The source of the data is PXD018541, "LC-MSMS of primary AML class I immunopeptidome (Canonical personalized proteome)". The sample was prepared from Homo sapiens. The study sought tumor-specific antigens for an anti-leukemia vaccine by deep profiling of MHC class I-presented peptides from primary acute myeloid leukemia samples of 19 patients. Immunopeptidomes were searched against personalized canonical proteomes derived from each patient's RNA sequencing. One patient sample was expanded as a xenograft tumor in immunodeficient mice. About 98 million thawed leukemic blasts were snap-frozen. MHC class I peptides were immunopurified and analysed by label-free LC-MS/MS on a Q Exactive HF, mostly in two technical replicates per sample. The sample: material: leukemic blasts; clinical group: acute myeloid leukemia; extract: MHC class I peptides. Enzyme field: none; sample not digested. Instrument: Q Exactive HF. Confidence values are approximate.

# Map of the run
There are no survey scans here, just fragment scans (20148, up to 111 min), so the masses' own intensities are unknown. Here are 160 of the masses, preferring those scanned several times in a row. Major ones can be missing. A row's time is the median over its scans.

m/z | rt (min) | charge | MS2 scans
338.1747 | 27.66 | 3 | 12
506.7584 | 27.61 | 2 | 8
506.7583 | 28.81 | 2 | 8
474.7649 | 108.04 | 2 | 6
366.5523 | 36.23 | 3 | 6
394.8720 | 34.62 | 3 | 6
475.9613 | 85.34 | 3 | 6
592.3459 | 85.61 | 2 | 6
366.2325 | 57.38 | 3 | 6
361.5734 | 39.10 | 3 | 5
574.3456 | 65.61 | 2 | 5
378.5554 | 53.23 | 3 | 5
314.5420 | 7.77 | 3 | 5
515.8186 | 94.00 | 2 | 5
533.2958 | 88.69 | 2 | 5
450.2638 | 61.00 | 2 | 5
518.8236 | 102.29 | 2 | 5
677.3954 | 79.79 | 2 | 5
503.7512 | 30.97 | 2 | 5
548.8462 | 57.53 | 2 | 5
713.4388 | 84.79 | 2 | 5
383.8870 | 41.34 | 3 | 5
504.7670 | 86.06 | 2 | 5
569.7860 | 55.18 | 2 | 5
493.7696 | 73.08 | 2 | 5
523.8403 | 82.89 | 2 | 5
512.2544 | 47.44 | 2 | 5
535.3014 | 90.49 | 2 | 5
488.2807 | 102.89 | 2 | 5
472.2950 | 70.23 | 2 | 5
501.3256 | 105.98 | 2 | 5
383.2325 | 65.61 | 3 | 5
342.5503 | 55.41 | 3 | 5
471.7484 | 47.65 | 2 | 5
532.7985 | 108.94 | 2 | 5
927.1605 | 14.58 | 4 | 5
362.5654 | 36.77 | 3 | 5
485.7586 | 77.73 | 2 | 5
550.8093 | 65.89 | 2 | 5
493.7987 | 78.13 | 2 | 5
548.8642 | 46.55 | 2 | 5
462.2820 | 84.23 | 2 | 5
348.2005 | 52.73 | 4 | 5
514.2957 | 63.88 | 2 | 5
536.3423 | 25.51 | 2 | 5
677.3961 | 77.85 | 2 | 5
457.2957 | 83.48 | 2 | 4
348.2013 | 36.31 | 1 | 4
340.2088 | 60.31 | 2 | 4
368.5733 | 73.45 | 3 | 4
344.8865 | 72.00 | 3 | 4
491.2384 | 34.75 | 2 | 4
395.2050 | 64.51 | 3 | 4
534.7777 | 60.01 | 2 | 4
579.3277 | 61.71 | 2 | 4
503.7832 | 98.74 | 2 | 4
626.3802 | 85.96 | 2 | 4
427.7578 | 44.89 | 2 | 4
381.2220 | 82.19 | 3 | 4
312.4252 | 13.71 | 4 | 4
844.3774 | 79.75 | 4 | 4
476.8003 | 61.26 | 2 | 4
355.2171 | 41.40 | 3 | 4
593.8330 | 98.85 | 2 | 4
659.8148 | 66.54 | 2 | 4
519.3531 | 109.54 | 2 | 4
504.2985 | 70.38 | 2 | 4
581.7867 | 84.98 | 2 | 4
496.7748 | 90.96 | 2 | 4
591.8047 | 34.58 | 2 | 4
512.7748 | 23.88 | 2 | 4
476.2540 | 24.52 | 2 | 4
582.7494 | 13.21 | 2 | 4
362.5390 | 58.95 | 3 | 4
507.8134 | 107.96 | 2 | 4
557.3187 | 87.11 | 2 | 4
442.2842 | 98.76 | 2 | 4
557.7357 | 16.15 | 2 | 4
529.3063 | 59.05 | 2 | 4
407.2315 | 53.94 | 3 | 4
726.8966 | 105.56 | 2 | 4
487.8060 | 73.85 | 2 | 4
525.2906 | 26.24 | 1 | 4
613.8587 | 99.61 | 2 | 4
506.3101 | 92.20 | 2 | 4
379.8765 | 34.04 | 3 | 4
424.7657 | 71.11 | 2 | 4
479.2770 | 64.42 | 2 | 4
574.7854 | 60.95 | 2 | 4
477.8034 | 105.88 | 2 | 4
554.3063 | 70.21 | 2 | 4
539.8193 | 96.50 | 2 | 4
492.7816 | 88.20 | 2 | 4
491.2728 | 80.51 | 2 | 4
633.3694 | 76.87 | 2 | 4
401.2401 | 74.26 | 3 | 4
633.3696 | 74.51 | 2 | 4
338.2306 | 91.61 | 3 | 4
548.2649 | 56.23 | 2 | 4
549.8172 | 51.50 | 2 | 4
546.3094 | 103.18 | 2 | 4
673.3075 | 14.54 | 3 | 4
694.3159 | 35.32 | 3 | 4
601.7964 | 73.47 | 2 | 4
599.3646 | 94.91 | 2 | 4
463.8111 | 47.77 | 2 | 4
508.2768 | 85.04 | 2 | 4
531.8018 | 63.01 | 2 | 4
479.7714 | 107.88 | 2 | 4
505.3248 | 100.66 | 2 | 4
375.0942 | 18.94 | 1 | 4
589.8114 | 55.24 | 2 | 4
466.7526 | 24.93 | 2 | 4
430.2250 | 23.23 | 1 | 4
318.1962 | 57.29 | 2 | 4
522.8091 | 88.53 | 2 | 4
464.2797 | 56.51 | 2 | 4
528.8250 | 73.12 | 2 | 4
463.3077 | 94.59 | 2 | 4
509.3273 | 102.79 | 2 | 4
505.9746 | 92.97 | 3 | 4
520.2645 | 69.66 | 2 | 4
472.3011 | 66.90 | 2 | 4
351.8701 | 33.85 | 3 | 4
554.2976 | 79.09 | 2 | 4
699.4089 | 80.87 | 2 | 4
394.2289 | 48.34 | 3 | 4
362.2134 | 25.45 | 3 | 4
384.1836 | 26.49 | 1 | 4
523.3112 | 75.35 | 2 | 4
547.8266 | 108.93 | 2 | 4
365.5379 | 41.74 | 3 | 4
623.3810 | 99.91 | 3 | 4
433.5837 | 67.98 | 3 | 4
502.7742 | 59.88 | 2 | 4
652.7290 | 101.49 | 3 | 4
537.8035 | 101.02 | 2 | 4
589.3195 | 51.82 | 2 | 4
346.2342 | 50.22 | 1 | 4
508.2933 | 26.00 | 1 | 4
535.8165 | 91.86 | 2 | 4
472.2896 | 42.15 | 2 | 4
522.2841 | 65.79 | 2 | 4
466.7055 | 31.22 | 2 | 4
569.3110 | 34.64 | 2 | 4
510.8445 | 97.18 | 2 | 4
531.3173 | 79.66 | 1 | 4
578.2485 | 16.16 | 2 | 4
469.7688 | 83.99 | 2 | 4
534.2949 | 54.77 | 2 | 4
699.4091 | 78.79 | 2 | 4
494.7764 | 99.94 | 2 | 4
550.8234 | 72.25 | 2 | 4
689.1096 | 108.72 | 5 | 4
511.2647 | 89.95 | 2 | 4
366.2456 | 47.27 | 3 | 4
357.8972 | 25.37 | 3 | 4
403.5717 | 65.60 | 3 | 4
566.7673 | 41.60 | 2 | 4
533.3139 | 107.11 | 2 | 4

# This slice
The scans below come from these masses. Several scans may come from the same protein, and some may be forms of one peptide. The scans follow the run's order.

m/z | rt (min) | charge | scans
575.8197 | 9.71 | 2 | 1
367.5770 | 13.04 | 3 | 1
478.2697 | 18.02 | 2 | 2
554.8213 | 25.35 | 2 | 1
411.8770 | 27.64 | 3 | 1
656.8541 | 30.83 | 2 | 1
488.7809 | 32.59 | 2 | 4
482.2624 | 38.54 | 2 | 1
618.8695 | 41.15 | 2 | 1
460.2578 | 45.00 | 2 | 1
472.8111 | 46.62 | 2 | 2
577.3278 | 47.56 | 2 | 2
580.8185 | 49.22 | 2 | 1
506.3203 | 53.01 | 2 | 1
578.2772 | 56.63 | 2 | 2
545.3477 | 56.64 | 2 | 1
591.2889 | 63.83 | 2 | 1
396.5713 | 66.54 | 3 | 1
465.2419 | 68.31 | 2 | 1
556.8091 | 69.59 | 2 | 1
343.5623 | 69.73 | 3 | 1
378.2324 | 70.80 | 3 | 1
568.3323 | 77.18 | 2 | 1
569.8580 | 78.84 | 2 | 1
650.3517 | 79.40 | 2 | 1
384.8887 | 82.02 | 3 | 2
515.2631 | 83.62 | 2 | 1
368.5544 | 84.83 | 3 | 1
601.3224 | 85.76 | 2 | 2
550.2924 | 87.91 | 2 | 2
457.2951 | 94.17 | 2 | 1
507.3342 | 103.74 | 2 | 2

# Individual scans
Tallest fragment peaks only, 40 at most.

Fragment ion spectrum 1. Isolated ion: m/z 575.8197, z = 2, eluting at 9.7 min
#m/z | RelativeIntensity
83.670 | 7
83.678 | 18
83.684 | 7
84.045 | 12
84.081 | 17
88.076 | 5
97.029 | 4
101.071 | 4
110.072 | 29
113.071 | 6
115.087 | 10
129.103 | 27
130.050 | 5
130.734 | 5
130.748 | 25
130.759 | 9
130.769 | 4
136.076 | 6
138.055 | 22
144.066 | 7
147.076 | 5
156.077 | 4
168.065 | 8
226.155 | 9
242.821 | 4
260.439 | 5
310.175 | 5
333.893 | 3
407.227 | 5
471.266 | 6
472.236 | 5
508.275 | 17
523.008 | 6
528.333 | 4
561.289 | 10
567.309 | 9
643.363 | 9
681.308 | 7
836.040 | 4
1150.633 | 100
Peptide: KSRRDTPKY [probable, 90%]
Fragment matches:
y2	310.175
y3	407.227
y4	508.275
b4	528.333
b5	643.363
p-NH3++	567.309
p	1150.633
immonium K-NH3	84.081
immonium Y	136.076

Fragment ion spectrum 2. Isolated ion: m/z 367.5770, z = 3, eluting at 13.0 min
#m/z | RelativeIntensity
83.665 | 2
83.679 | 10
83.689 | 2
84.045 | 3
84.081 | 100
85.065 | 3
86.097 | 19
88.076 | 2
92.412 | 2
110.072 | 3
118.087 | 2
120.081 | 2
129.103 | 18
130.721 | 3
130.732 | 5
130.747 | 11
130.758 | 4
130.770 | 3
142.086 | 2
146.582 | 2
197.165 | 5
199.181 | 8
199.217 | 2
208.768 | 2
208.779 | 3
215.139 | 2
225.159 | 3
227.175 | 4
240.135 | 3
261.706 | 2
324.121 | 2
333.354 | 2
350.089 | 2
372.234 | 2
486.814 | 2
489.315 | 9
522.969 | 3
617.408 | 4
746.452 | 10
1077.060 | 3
Peptide: KLLEKSRKV [confident, 99%]
Fragment matches:
y1	118.087
y4	489.315
y5	617.408
y6	746.452
y8++	486.814
b2-NH3	225.159
immonium E-H2O	84.045
immonium K-NH3	84.081
immonium L/I	86.097

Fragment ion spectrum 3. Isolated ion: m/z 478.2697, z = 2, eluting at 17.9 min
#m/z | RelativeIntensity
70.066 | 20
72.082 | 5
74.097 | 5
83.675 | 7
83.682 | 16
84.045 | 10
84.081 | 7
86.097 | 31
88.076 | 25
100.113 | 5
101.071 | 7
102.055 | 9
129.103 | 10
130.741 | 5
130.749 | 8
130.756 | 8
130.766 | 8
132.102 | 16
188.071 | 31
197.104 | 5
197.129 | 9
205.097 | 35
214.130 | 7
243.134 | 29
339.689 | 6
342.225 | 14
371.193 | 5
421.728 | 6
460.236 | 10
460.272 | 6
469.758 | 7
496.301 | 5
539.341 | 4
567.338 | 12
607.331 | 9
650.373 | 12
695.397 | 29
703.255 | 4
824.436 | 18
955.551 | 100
Peptide: GRKPGAQEI [confident, 99%]
Fragment matches:
y1	132.102
y4	460.236
b2	214.130
b3	342.225
b5	496.301
b6	567.338
b7	695.397
b8	824.436
y2-H2O	243.134
y3-H2O	371.193
b2-NH3	197.104
b7-NH3++	339.689
a6	539.341
p-NH3++	469.758
immonium P	70.066
immonium E-H2O	84.045
immonium K-NH3	84.081
immonium L/I	86.097
immonium Q	101.071
immonium E	102.055

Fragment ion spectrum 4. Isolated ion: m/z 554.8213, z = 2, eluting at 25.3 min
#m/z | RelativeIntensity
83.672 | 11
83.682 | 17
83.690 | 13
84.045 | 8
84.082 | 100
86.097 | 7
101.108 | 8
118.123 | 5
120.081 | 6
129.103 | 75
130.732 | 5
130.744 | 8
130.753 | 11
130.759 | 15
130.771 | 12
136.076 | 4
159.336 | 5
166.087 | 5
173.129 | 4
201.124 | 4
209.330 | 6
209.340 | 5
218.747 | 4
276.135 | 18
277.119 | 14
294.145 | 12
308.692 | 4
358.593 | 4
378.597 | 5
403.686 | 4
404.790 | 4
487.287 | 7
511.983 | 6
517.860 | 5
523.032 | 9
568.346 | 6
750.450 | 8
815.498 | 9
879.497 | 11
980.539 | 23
Peptide: KTEKKTVQF [confident, 99%]
Fragment matches:
y1	166.087
y2	294.145
y6	750.450
y7	879.497
y8	980.539
b4	487.287
b7	815.498
y2-H2O	276.135
y2-NH3	277.119
a1	101.108
immonium E-H2O	84.045
immonium K-NH3	84.082
immonium F	120.081

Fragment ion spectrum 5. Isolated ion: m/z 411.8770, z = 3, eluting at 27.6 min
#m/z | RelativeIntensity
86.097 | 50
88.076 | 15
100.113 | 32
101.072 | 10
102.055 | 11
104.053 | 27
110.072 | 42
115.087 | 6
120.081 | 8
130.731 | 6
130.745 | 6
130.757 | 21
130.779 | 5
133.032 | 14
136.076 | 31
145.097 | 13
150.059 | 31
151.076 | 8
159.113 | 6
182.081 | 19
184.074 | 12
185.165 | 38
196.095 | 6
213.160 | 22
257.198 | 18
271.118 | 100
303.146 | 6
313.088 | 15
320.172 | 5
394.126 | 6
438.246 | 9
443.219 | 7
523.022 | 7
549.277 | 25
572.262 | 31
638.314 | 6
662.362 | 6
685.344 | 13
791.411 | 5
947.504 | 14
Peptide: YRTQLERHM [confident, 99%]
Fragment matches:
y1	150.059
y3	443.219
y4	572.262
y5	685.344
b2	320.172
b4	549.277
b5	662.362
b6	791.411
b7	947.504
b2-NH3	303.146
immonium L/I	86.097
immonium Q	101.072
immonium E	102.055
immonium M	104.053
immonium H	110.072
immonium Y	136.076

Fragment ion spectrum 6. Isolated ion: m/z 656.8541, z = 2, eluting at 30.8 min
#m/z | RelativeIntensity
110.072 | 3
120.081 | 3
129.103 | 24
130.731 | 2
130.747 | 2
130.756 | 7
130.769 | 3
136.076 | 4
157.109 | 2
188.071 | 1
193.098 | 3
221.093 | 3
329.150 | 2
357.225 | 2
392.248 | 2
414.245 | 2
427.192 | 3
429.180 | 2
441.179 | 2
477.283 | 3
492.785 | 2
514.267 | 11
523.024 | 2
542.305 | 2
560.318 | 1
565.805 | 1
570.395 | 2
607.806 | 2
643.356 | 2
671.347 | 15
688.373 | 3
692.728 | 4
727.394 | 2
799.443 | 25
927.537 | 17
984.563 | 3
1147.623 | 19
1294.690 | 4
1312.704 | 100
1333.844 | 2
Peptide: RTVGQEKKGYF [confident, 99%]
Fragment matches:
y2	329.150
y4	514.267
b3	357.225
b4	414.245
b5	542.305
b6	671.347
b7	799.443
b8	927.537
b9	984.563
b9++	492.785
b10	1147.623
b10-NH3++	565.805
a6	643.356
p	1312.704
int KKGY	477.283
immonium F	120.081
immonium Y	136.076

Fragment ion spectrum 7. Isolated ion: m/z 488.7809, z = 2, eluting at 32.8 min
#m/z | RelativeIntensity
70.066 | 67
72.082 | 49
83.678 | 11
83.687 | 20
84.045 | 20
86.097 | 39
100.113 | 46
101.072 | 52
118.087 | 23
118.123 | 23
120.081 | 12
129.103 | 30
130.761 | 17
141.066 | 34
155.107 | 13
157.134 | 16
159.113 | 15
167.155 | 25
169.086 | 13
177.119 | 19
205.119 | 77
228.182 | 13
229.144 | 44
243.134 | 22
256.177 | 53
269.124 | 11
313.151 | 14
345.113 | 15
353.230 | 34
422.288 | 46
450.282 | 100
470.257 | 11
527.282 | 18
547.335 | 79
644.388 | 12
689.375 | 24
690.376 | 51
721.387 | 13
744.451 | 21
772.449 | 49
Peptide: RVPPPPQSV [confident, 99%]
Fragment matches:
y1	118.087
y2	205.119
y5	527.282
y7	721.387
b2	256.177
b3	353.230
b4	450.282
b5	547.335
b6	644.388
b7	772.449
a2	228.182
a4	422.288
a7	744.451
int PQS	313.151
immonium P	70.066
immonium V	72.082
immonium Q-NH3	84.045
immonium Q	101.072

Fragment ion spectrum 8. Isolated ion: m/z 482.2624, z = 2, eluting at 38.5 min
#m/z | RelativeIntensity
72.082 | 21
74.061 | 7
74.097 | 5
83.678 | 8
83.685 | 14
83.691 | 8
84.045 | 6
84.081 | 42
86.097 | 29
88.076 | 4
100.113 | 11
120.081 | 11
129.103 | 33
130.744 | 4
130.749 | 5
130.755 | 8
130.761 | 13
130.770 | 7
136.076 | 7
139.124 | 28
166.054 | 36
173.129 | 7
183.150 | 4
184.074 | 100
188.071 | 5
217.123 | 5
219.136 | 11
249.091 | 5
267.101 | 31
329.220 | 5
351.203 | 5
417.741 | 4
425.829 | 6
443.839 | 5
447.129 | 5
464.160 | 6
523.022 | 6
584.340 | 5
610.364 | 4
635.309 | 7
Peptide: KSLPASITM(ox) [confident, 99%]
Fragment matches:
y1	166.054
y2	267.101
y6	635.309
b3	329.220
b6	584.340
y2-H2O	249.091
immonium T	74.061
immonium K-NH3	84.081
immonium L/I	86.097

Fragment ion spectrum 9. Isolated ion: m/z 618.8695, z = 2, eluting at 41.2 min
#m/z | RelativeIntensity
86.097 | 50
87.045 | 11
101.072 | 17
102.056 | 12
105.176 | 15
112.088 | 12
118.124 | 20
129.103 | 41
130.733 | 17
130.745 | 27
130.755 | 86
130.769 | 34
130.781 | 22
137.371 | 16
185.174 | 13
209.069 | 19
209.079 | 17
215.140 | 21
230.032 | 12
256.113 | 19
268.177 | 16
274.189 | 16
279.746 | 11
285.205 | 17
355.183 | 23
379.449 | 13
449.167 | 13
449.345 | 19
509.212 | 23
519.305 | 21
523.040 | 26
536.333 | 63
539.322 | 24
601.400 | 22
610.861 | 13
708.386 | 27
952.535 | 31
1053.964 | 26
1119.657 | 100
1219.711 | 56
Peptide: KRFFEVRRV [probable, 95%]
Fragment matches:
y2	274.189
y7	952.535
b2	285.205
b5	708.386
b8	1119.657
b2-NH3	268.177
immonium E	102.056
immonium R-NH3	112.088

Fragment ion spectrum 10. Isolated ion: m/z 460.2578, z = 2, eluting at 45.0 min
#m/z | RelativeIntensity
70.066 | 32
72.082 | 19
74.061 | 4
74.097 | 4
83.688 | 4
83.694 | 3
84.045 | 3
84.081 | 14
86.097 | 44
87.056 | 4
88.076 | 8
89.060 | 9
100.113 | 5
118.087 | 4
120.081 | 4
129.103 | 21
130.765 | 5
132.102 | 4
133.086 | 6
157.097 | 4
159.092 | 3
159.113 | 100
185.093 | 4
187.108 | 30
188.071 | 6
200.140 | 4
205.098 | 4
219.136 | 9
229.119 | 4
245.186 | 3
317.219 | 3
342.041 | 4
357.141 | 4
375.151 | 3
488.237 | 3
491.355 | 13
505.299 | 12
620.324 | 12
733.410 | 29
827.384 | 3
Peptide: SVLDSTLKG [possible, 40%] / SVLDSTAKV [possible, 40%]
More than one peptide fits the precursor and some of the fragments.
Fragment matches for the first candidate:
y3	317.219
y5	505.299
y6	620.324
y7	733.410
b2	187.108
a2	159.113
int LD	229.119
immonium V	72.082
immonium T	74.061
immonium K-NH3	84.081
immonium L/I	86.097

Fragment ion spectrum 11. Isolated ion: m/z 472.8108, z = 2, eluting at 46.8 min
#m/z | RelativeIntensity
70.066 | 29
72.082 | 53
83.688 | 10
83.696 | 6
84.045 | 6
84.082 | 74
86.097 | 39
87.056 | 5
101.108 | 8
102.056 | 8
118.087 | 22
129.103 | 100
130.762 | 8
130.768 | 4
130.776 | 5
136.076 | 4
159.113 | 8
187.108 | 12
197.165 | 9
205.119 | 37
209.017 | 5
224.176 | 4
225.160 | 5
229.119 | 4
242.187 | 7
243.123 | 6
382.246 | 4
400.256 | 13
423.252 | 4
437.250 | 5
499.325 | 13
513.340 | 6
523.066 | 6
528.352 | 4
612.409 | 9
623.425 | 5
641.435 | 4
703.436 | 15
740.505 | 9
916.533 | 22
Peptide: KLGTKIVSV [confident, 99%]
Fragment matches:
y1	118.087
y2	205.119
y7	703.436
b2	242.187
b4	400.256
b5	528.352
b6	641.435
b7	740.505
y2-H2O	187.108
b2-H2O	224.176
b2-NH3	225.160
b4-H2O	382.246
b6-H2O	623.425
a1	101.108
immonium V	72.082
immonium K-NH3	84.082
immonium L/I	86.097

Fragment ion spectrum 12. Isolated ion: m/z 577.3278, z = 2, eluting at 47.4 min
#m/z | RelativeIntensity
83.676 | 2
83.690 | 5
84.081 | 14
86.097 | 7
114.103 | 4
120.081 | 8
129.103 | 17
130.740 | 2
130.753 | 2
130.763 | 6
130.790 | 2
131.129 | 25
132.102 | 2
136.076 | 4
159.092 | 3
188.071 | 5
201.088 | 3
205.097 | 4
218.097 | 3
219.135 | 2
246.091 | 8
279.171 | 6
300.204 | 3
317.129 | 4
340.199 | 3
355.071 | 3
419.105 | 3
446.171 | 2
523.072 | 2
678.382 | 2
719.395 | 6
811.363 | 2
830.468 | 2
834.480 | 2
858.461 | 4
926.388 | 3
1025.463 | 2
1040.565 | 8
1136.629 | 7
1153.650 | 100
Peptide: YRRKDGVFL [probable, 90%]
Fragment matches:
y1	132.102
y2	279.171
y6	678.382
y7	834.480
b5	719.395
b7-NH3	858.461
p	1153.650
immonium K-NH3	84.081
immonium L/I	86.097
immonium F	120.081
immonium Y	136.076

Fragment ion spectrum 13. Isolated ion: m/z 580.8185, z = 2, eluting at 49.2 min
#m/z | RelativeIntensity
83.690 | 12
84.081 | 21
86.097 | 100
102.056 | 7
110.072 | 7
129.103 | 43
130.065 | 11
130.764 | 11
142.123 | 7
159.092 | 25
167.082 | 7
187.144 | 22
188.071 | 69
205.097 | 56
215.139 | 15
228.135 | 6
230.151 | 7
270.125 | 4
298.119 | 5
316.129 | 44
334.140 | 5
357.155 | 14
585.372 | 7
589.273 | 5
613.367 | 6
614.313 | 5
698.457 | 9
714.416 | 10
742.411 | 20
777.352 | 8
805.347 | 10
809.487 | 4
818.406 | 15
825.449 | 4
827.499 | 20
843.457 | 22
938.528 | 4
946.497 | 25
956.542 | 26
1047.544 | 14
Peptide: ITKKNIEEW [confident, 99%]
Fragment matches:
y1	205.097
y2	334.140
y6	818.406
y7	946.497
y8	1047.544
b2	215.139
b5	585.372
b6	698.457
b7	827.499
b8	956.542
y2-H2O	316.129
b7-H2O	809.487
b8-H2O	938.528
a2	187.144
int NI	228.135
int TK	230.151
immonium K-NH3	84.081
immonium L/I	86.097
immonium E	102.056
immonium W	159.092

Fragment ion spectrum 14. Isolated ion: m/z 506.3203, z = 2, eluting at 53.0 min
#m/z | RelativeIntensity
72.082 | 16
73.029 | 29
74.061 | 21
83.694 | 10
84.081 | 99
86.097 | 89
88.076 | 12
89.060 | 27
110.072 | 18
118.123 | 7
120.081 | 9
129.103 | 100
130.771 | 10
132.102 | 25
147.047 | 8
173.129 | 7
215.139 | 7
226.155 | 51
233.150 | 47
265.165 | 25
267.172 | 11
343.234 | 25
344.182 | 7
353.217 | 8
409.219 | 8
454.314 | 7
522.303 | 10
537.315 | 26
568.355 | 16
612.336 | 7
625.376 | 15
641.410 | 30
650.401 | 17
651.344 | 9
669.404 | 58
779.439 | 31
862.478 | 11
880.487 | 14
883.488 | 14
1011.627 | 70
Peptide: TLKGHTKKV [possible, 45%] / RLALNTPKV [unlikely, 15%]
More than one peptide fits the precursor and some of the fragments.
Fragment matches for the first candidate:
y6	669.404
b2	215.139
b3	343.234
b5	537.315
a1	74.061
p	1011.627
immonium V	72.082
immonium K-NH3	84.081
immonium L/I	86.097
immonium H	110.072
Looks chimeric with: KSLAHLETL, charge 2, m/z 506.30; its peaks: y1 132.102, y2 233.150, y5 612.336, b6 650.401, b7 779.439, b8 880.487, y8 883.488

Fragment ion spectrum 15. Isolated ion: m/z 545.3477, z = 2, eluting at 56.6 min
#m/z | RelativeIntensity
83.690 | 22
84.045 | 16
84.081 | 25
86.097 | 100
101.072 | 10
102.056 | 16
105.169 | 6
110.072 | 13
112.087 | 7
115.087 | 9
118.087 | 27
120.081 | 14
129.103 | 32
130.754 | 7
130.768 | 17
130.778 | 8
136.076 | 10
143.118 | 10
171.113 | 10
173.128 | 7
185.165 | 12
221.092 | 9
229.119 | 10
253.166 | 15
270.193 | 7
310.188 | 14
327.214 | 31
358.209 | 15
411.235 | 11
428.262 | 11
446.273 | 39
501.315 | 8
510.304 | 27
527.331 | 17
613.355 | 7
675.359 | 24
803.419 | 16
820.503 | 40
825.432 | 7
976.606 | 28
Peptide: IRGSKIRFL [probable, 90%]
Fragment matches:
y7	820.503
y8	976.606
b2	270.193
b3	327.214
b2-NH3	253.166
b3-NH3	310.188
immonium K-NH3	84.081
immonium L/I	86.097
immonium R-NH3	112.087
immonium F	120.081

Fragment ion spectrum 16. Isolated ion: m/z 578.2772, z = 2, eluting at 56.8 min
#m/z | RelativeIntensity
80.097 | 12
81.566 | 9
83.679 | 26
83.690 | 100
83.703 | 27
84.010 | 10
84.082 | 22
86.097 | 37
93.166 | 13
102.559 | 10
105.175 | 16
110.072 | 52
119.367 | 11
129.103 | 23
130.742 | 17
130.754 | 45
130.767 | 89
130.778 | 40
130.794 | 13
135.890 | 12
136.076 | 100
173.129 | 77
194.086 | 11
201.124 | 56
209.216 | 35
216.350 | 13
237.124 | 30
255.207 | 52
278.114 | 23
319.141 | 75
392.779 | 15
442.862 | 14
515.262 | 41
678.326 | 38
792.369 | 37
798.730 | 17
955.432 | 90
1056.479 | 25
Peptide: VTYNYPVHY [confident, 99%]
Fragment matches:
y2	319.141
y4	515.262
y5	678.326
y6	792.369
y7	955.432
y8	1056.479
b2	201.124
a2	173.129
int YN	278.114
immonium H	110.072
immonium Y	136.076

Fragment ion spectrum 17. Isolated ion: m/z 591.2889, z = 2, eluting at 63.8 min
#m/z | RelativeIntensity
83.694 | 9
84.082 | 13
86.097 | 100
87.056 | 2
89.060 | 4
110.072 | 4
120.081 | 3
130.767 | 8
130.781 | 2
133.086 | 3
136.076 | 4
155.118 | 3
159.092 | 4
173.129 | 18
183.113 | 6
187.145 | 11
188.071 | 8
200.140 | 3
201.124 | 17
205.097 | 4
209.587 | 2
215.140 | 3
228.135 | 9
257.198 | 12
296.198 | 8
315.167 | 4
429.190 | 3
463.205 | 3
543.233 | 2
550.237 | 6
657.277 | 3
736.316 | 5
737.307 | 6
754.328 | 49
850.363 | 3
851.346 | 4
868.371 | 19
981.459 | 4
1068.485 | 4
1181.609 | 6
Peptide: LSINPNNHSW [confident, 99%]
Fragment matches:
y1	205.097
y3	429.190
y4	543.233
y5	657.277
y6	754.328
y7	868.371
y8	981.459
y9	1068.485
b2	201.124
y6-H2O	736.316
y6-NH3	737.307
y7-H2O	850.363
y7-NH3	851.346
b2-H2O	183.113
b3-H2O	296.198
a2	173.129
int IN-CO	200.140
int IN	228.135
int SIN	315.167
int PNNH	463.205
int PNNHS	550.237
immonium L/I	86.097
immonium N	87.056
immonium H	110.072
immonium W	159.092

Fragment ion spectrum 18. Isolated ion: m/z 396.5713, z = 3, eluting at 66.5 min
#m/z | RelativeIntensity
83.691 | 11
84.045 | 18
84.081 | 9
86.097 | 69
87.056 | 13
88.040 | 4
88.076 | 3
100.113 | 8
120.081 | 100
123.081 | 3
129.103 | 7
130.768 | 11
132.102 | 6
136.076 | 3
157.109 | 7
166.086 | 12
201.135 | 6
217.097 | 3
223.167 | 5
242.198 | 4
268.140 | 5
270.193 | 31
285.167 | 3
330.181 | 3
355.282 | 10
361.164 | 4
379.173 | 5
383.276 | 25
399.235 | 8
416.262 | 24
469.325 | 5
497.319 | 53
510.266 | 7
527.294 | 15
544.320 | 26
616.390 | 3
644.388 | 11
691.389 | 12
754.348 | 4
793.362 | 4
Peptide: RLLNFQRQL [confident, 99%]
Fragment matches:
y1	132.102
y3	416.262
y4	544.320
y5	691.389
b2	270.193
b3	383.276
b4	497.319
b5	644.388
y3-NH3	399.235
y4-NH3	527.294
a2	242.198
a3	355.282
a4	469.325
a5	616.390
int QR	285.167
immonium Q-NH3	84.045
immonium L/I	86.097
immonium N	87.056
immonium F	120.081

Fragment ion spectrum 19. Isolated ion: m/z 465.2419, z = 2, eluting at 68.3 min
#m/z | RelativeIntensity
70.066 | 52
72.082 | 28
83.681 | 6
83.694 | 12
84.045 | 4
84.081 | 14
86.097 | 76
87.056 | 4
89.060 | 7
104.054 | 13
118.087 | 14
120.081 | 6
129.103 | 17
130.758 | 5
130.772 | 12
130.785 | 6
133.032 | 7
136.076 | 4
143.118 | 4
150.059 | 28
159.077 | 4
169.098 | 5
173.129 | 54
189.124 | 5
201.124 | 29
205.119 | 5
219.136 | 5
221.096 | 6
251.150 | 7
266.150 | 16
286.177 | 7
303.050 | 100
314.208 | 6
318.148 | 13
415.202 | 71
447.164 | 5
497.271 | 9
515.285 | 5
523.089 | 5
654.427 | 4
Peptide: SLISNPPAM [confident, 99%]
Fragment matches:
y1	150.059
y2	221.096
y3	318.148
y4	415.202
b2	201.124
b3	314.208
b5	515.285
b5-H2O	497.271
a2	173.129
int PA	169.098
int PPA	266.150
immonium P	70.066
immonium L/I	86.097
immonium N	87.056
immonium M	104.054

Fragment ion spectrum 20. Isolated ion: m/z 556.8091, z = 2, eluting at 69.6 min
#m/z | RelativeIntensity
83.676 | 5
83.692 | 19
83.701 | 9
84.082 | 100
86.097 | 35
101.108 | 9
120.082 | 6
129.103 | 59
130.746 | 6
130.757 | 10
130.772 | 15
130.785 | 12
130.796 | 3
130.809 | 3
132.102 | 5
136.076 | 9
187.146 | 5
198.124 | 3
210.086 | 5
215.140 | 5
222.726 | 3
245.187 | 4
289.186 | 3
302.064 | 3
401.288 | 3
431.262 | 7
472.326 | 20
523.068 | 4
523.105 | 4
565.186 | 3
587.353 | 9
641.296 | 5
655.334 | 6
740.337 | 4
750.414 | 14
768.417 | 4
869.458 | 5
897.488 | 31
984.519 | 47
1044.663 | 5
Peptide: KSFYDARLL [confident, 99%]
Fragment matches:
y1	132.102
y2	245.187
y3	401.288
y4	472.326
y5	587.353
y6	750.414
y7	897.488
y8	984.519
b5	641.296
b2-H2O	198.124
a1	101.108
immonium K-NH3	84.082
immonium L/I	86.097
immonium F	120.082
immonium Y	136.076

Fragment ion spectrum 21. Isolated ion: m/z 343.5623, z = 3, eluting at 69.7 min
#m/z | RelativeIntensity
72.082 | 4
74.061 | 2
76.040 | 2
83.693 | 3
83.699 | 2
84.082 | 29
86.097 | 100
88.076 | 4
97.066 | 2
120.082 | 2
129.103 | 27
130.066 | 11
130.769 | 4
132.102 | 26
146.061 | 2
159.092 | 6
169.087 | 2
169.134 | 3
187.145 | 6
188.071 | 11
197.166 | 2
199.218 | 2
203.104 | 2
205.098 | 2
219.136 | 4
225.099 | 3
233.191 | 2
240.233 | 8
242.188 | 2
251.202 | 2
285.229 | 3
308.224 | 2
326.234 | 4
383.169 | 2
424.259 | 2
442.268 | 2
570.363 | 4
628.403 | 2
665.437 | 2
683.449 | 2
Peptide: KLAEKLTIL [confident, 99%]
Fragment matches:
y1	132.102
b2	242.188
b4	442.268
b5	570.363
b6	683.449
b4-H2O	424.259
b6-H2O	665.437
a3	285.229
immonium T	74.061
immonium K-NH3	84.082
immonium L/I	86.097

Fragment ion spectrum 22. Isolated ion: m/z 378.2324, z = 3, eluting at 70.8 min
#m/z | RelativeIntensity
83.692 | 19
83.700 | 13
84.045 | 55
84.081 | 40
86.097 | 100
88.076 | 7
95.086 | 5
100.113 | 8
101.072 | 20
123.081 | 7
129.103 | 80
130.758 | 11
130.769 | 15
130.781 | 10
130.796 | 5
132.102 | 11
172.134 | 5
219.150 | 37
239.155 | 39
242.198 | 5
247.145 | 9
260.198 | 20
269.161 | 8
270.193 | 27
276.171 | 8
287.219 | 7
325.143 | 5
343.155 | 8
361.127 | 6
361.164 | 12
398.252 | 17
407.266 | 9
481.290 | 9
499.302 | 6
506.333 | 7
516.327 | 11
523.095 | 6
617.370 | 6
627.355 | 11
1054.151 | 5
Peptide: RLQTQVFKL [confident, 99%]
Fragment matches:
y1	132.102
y2	260.198
y3	407.266
y4	506.333
b2	270.193
b3	398.252
b4	499.302
b5	627.355
y5-NH3	617.370
b4-H2O	481.290
a2	242.198
immonium Q-NH3	84.045
immonium K-NH3	84.081
immonium L/I	86.097
immonium Q	101.072

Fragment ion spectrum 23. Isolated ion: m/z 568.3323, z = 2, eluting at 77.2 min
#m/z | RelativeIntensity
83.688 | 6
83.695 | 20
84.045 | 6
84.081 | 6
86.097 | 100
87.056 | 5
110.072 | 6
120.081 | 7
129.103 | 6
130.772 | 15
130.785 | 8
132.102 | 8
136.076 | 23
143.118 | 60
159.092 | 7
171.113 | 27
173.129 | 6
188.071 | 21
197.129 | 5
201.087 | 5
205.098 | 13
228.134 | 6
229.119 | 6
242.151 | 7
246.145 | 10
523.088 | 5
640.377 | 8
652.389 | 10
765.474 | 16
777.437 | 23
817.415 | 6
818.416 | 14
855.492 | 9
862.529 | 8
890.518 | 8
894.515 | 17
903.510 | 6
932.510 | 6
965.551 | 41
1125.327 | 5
Peptide: GLAELRHLNL [confident, 99%]
Fragment matches:
y1	132.102
y2	246.145
y5	652.389
y6	765.474
y7	894.515
y8	965.551
b2	171.113
b3	242.151
b6	640.377
b7	777.437
b8	890.518
y2-H2O	228.134
y2-NH3	229.119
a2	143.118
a8	862.529
int AE	201.087
immonium E-H2O	84.045
immonium L/I	86.097
immonium N	87.056
immonium H	110.072

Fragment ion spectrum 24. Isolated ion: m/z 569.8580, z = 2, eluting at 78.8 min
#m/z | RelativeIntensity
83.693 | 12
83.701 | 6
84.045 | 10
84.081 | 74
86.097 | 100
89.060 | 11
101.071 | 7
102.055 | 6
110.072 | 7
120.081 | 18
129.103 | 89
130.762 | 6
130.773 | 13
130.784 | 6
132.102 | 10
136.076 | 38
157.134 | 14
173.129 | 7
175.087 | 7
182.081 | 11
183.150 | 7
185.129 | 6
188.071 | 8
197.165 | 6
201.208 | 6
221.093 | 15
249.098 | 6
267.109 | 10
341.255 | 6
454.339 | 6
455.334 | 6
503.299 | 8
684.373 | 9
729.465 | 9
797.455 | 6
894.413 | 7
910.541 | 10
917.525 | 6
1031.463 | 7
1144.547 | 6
Peptide: KLVLEDPLLV [possible, 50%] / KLVLRYPHL [unlikely, 5%]
More than one peptide fits the precursor and some of the fragments.
Fragment matches for the first candidate:
b3	341.255
b4	454.339
immonium E-H2O	84.045
immonium K-NH3	84.081
immonium L/I	86.097
immonium E	102.055

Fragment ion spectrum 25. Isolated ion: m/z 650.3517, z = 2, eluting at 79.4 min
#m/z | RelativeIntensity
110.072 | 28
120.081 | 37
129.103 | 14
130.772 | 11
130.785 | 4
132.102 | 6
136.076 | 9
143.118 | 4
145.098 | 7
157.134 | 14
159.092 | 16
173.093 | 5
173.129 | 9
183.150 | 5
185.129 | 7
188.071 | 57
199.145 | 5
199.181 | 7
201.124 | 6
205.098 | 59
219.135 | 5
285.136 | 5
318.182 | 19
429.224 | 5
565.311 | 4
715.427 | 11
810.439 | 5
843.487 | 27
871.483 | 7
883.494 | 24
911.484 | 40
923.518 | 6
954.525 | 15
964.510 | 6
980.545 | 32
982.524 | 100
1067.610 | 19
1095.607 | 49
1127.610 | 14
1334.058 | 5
Peptide: ATFHQRGIALW [confident, 99%]
Fragment matches:
y1	205.098
y2	318.182
y6	715.427
y7	843.487
y8	980.545
y9	1127.610
b2	173.093
b8	911.484
b9	982.524
b10	1095.607
b9-H2O	964.510
a2	145.098
a8	883.494
a9	954.525
a10	1067.610
int IA-CO	157.134
int IA	185.129
int FH	285.136
immonium H	110.072
immonium F	120.081
immonium W	159.092

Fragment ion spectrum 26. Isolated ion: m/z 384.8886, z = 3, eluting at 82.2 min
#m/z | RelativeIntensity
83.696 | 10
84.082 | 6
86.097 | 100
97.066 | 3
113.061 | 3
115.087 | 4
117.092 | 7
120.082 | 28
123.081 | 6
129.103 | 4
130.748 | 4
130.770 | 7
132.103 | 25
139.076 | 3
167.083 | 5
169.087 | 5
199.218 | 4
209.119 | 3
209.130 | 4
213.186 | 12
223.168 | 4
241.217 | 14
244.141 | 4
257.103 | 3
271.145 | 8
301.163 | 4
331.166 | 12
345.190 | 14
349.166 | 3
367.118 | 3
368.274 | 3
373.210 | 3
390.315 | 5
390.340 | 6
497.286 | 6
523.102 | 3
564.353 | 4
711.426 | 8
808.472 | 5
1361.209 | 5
Peptide: RSTPFRYLL [confident, 99%]
Fragment matches:
y1	132.103
y4	564.353
y5	711.426
y6	808.472
b2	244.141
b3	345.190
b6++	373.210
immonium L/I	86.097
immonium F	120.082

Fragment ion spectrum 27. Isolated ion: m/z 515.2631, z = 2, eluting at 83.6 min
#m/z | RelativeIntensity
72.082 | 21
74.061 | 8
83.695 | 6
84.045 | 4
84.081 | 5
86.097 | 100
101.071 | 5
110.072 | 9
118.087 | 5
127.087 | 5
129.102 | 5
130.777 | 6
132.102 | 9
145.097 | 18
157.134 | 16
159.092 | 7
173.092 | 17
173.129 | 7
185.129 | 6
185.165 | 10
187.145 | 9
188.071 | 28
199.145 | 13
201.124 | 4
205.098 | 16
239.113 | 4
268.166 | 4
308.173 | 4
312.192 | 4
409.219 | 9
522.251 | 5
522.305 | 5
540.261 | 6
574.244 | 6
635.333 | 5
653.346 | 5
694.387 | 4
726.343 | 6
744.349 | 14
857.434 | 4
Peptide: ATIGLHTMW [confident, 99%]
Fragment matches:
y1	205.098
y4	574.244
y6	744.349
y7	857.434
b2	173.092
b7	694.387
y6-H2O	726.343
b3-H2O	268.166
a2	145.097
int HT	239.113
int GLH	308.173
int GLHT	409.219
immonium T	74.061
immonium L/I	86.097
immonium H	110.072
immonium W	159.092

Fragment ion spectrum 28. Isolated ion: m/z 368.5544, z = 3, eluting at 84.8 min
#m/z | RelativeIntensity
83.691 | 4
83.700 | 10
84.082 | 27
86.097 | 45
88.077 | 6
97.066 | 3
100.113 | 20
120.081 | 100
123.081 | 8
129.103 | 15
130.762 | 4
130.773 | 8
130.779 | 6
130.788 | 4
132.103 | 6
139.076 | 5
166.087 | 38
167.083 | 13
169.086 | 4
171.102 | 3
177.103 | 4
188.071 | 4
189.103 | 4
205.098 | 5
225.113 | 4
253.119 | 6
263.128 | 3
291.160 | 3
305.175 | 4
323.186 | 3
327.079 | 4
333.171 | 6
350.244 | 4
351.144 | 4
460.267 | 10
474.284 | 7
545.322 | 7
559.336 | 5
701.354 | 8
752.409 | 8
Peptide: RLFGAVVRW [confident, 99%]
Fragment matches:
y1	205.098
y3	460.267
y4	559.336
b4	474.284
b5	545.322
immonium L/I	86.097
immonium F	120.081

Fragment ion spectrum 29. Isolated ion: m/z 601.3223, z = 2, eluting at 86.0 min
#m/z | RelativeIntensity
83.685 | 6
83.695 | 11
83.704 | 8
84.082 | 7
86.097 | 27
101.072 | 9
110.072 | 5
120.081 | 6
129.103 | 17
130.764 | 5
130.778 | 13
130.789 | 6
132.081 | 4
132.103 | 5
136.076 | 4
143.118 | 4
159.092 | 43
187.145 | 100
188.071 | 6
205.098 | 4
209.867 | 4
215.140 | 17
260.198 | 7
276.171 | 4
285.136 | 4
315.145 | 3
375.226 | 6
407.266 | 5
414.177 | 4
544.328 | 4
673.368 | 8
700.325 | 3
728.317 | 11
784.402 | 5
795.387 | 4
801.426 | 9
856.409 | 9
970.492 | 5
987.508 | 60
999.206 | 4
Peptide: TLWQEHFKL [confident, 99%]
Fragment matches:
y1	132.103
y2	260.198
y3	407.266
y4	544.328
y5	673.368
y6	801.426
y7	987.508
b2	215.140
b6	795.387
y6-NH3	784.402
y7-NH3	970.492
a2	187.145
int FK	276.171
int HF	285.136
int WQ	315.145
int EHF	414.177
immonium K-NH3	84.082
immonium L/I	86.097
immonium Q	101.072
immonium H	110.072
immonium F	120.081
immonium W	159.092

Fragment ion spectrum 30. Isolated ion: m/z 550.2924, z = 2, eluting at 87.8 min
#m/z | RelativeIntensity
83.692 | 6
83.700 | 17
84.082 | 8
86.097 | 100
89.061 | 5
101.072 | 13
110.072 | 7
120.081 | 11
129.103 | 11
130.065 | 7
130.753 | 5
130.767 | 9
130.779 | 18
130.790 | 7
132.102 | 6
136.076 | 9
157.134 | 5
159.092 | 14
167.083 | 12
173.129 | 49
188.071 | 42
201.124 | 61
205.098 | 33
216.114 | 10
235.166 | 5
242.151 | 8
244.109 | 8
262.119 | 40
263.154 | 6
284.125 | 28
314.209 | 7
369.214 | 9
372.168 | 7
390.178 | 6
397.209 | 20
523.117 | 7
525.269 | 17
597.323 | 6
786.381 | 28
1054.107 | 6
Peptide: TVLPGEIQGW [confident, 99%]
Fragment matches:
y1	205.098
y2	262.119
y3	390.178
y7	786.381
b2	201.124
b3	314.209
b6	597.323
y2-H2O	244.109
y3-H2O	372.168
a2	173.129
int IQ	242.151
int PGE	284.125
int LPGE	397.209
int PGEIQ	525.269
immonium L/I	86.097
immonium Q	101.072
immonium W	159.092

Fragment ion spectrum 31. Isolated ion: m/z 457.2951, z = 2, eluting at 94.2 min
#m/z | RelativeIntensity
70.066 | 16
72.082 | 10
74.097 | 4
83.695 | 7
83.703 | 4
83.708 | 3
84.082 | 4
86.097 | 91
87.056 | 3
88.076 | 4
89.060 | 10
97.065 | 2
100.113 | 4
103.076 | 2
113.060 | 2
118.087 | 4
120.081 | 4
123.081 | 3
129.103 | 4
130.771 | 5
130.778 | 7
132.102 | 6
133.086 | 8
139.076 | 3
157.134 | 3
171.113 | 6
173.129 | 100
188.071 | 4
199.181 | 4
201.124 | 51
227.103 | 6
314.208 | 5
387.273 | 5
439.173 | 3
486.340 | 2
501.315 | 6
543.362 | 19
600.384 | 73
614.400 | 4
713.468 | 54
Peptide: SLLGGVLRV [confident, 99%]
Fragment matches:
y1	118.087
y3	387.273
y4	486.340
y5	543.362
y6	600.384
y7	713.468
b2	201.124
b3	314.208
a2	173.129
int LG	171.113
immonium V	72.082
immonium L/I	86.097

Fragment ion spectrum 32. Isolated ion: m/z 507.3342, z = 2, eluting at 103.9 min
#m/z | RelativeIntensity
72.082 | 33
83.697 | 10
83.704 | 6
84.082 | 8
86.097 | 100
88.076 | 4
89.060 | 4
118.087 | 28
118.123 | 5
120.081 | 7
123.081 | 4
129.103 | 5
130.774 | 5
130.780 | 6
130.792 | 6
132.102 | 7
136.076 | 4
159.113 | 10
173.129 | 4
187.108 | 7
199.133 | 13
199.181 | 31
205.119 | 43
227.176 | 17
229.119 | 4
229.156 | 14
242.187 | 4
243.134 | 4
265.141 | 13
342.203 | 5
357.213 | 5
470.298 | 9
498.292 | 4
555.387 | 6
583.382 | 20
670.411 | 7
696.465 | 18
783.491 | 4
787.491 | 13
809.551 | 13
Peptide: ILLKDILSV [probable, 85%]
Fragment matches:
y1	118.087
y2	205.119
y7	787.491
b2	227.176
b5	583.382
b6	696.465
b7	809.551
y2-H2O	187.108
a2	199.181
a5	555.387
int DI	229.119
int LK	242.187
int DIL	342.203
int LKD	357.213
int LLKD	470.298
immonium V	72.082
immonium K-NH3	84.082
immonium L/I	86.097

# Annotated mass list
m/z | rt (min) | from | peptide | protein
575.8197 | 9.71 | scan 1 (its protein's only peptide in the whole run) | KSRRDTPKY | NOP58 (rests on one peptide)
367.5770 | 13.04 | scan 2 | KLLEKSRKV | CAVIN2
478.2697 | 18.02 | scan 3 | GRKPGAQEI | ORC1
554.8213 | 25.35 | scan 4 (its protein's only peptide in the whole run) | KTEKKTVQF | STAM (rests on one peptide)
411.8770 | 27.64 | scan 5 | YRTQLERHM | ZEB2 (or a close relative)
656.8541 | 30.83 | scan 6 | RTVGQEKKGYF | GLUL
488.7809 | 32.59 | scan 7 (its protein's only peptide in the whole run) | RVPPPPQSV | SHC1 (rests on one peptide)
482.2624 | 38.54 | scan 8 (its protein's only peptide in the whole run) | KSLPASITM(ox) | NSD3 (rests on one peptide)
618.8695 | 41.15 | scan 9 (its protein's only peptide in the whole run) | KRFFEVRRV | TMED2 (rests on one peptide)
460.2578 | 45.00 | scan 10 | SVLDSTLKG (only a guess) | -
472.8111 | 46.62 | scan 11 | KLGTKIVSV | CAVIN2
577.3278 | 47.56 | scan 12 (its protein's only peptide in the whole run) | YRRKDGVFL | RPL23 (rests on one peptide)
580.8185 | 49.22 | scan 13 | ITKKNIEEW | DNMT3B
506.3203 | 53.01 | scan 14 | TLKGHTKKV (only a guess) | PRPF19, if the peptide is right
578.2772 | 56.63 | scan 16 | VTYNYPVHY | TMEM30A
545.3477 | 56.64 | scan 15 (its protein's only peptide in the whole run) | IRGSKIRFL | SNRPD3 (rests on one peptide)
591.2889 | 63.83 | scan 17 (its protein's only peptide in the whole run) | LSINPNNHSW | INTS8 (rests on one peptide)
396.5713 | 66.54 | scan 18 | RLLNFQRQL | SMARCA2 (or a close relative)
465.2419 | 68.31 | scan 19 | SLISNPPAM | NCKAP1L
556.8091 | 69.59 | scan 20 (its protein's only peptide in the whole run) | KSFYDARLL | KBTBD6 (or a close relative) (rests on one peptide)
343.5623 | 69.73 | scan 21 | KLAEKLTIL | NCKAP1L (or a close relative)
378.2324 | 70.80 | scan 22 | RLQTQVFKL | RPS9
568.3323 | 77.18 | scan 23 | GLAELRHLNL | NRROS
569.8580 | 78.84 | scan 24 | KLVLEDPLLV (uncertain) | -
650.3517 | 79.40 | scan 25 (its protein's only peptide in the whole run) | ATFHQRGIALW | EIF3B (rests on one peptide)
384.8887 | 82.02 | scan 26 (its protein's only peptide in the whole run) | RSTPFRYLL | PSMG2 (rests on one peptide)
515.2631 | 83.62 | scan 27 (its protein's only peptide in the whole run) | ATIGLHTMW | ALG11 (rests on one peptide)
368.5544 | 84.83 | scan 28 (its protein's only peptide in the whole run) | RLFGAVVRW | BTBD1 (rests on one peptide)
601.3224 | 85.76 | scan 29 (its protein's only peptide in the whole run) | TLWQEHFKL | CCDC178 (rests on one peptide)
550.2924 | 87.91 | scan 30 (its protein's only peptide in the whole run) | TVLPGEIQGW | ZNF213 (rests on one peptide)
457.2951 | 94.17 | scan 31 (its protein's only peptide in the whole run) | SLLGGVLRV | DOCK8 (rests on one peptide)
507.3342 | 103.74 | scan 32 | ILLKDILSV | ATM

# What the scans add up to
- Scans 2 and 11: 2 peptides of Caveolae-associated protein 2 (CAVIN2, O95810). These scans cover residues 113-121 and 257-265 of its 425 residues.
- Scans 19 and 21: 2 peptides of Nck-associated protein 1-like (NCKAP1L, P55160). These scans cover residues 10-18 and 229-237 of its 1127 residues. 1 of the peptides could also come from a close relative.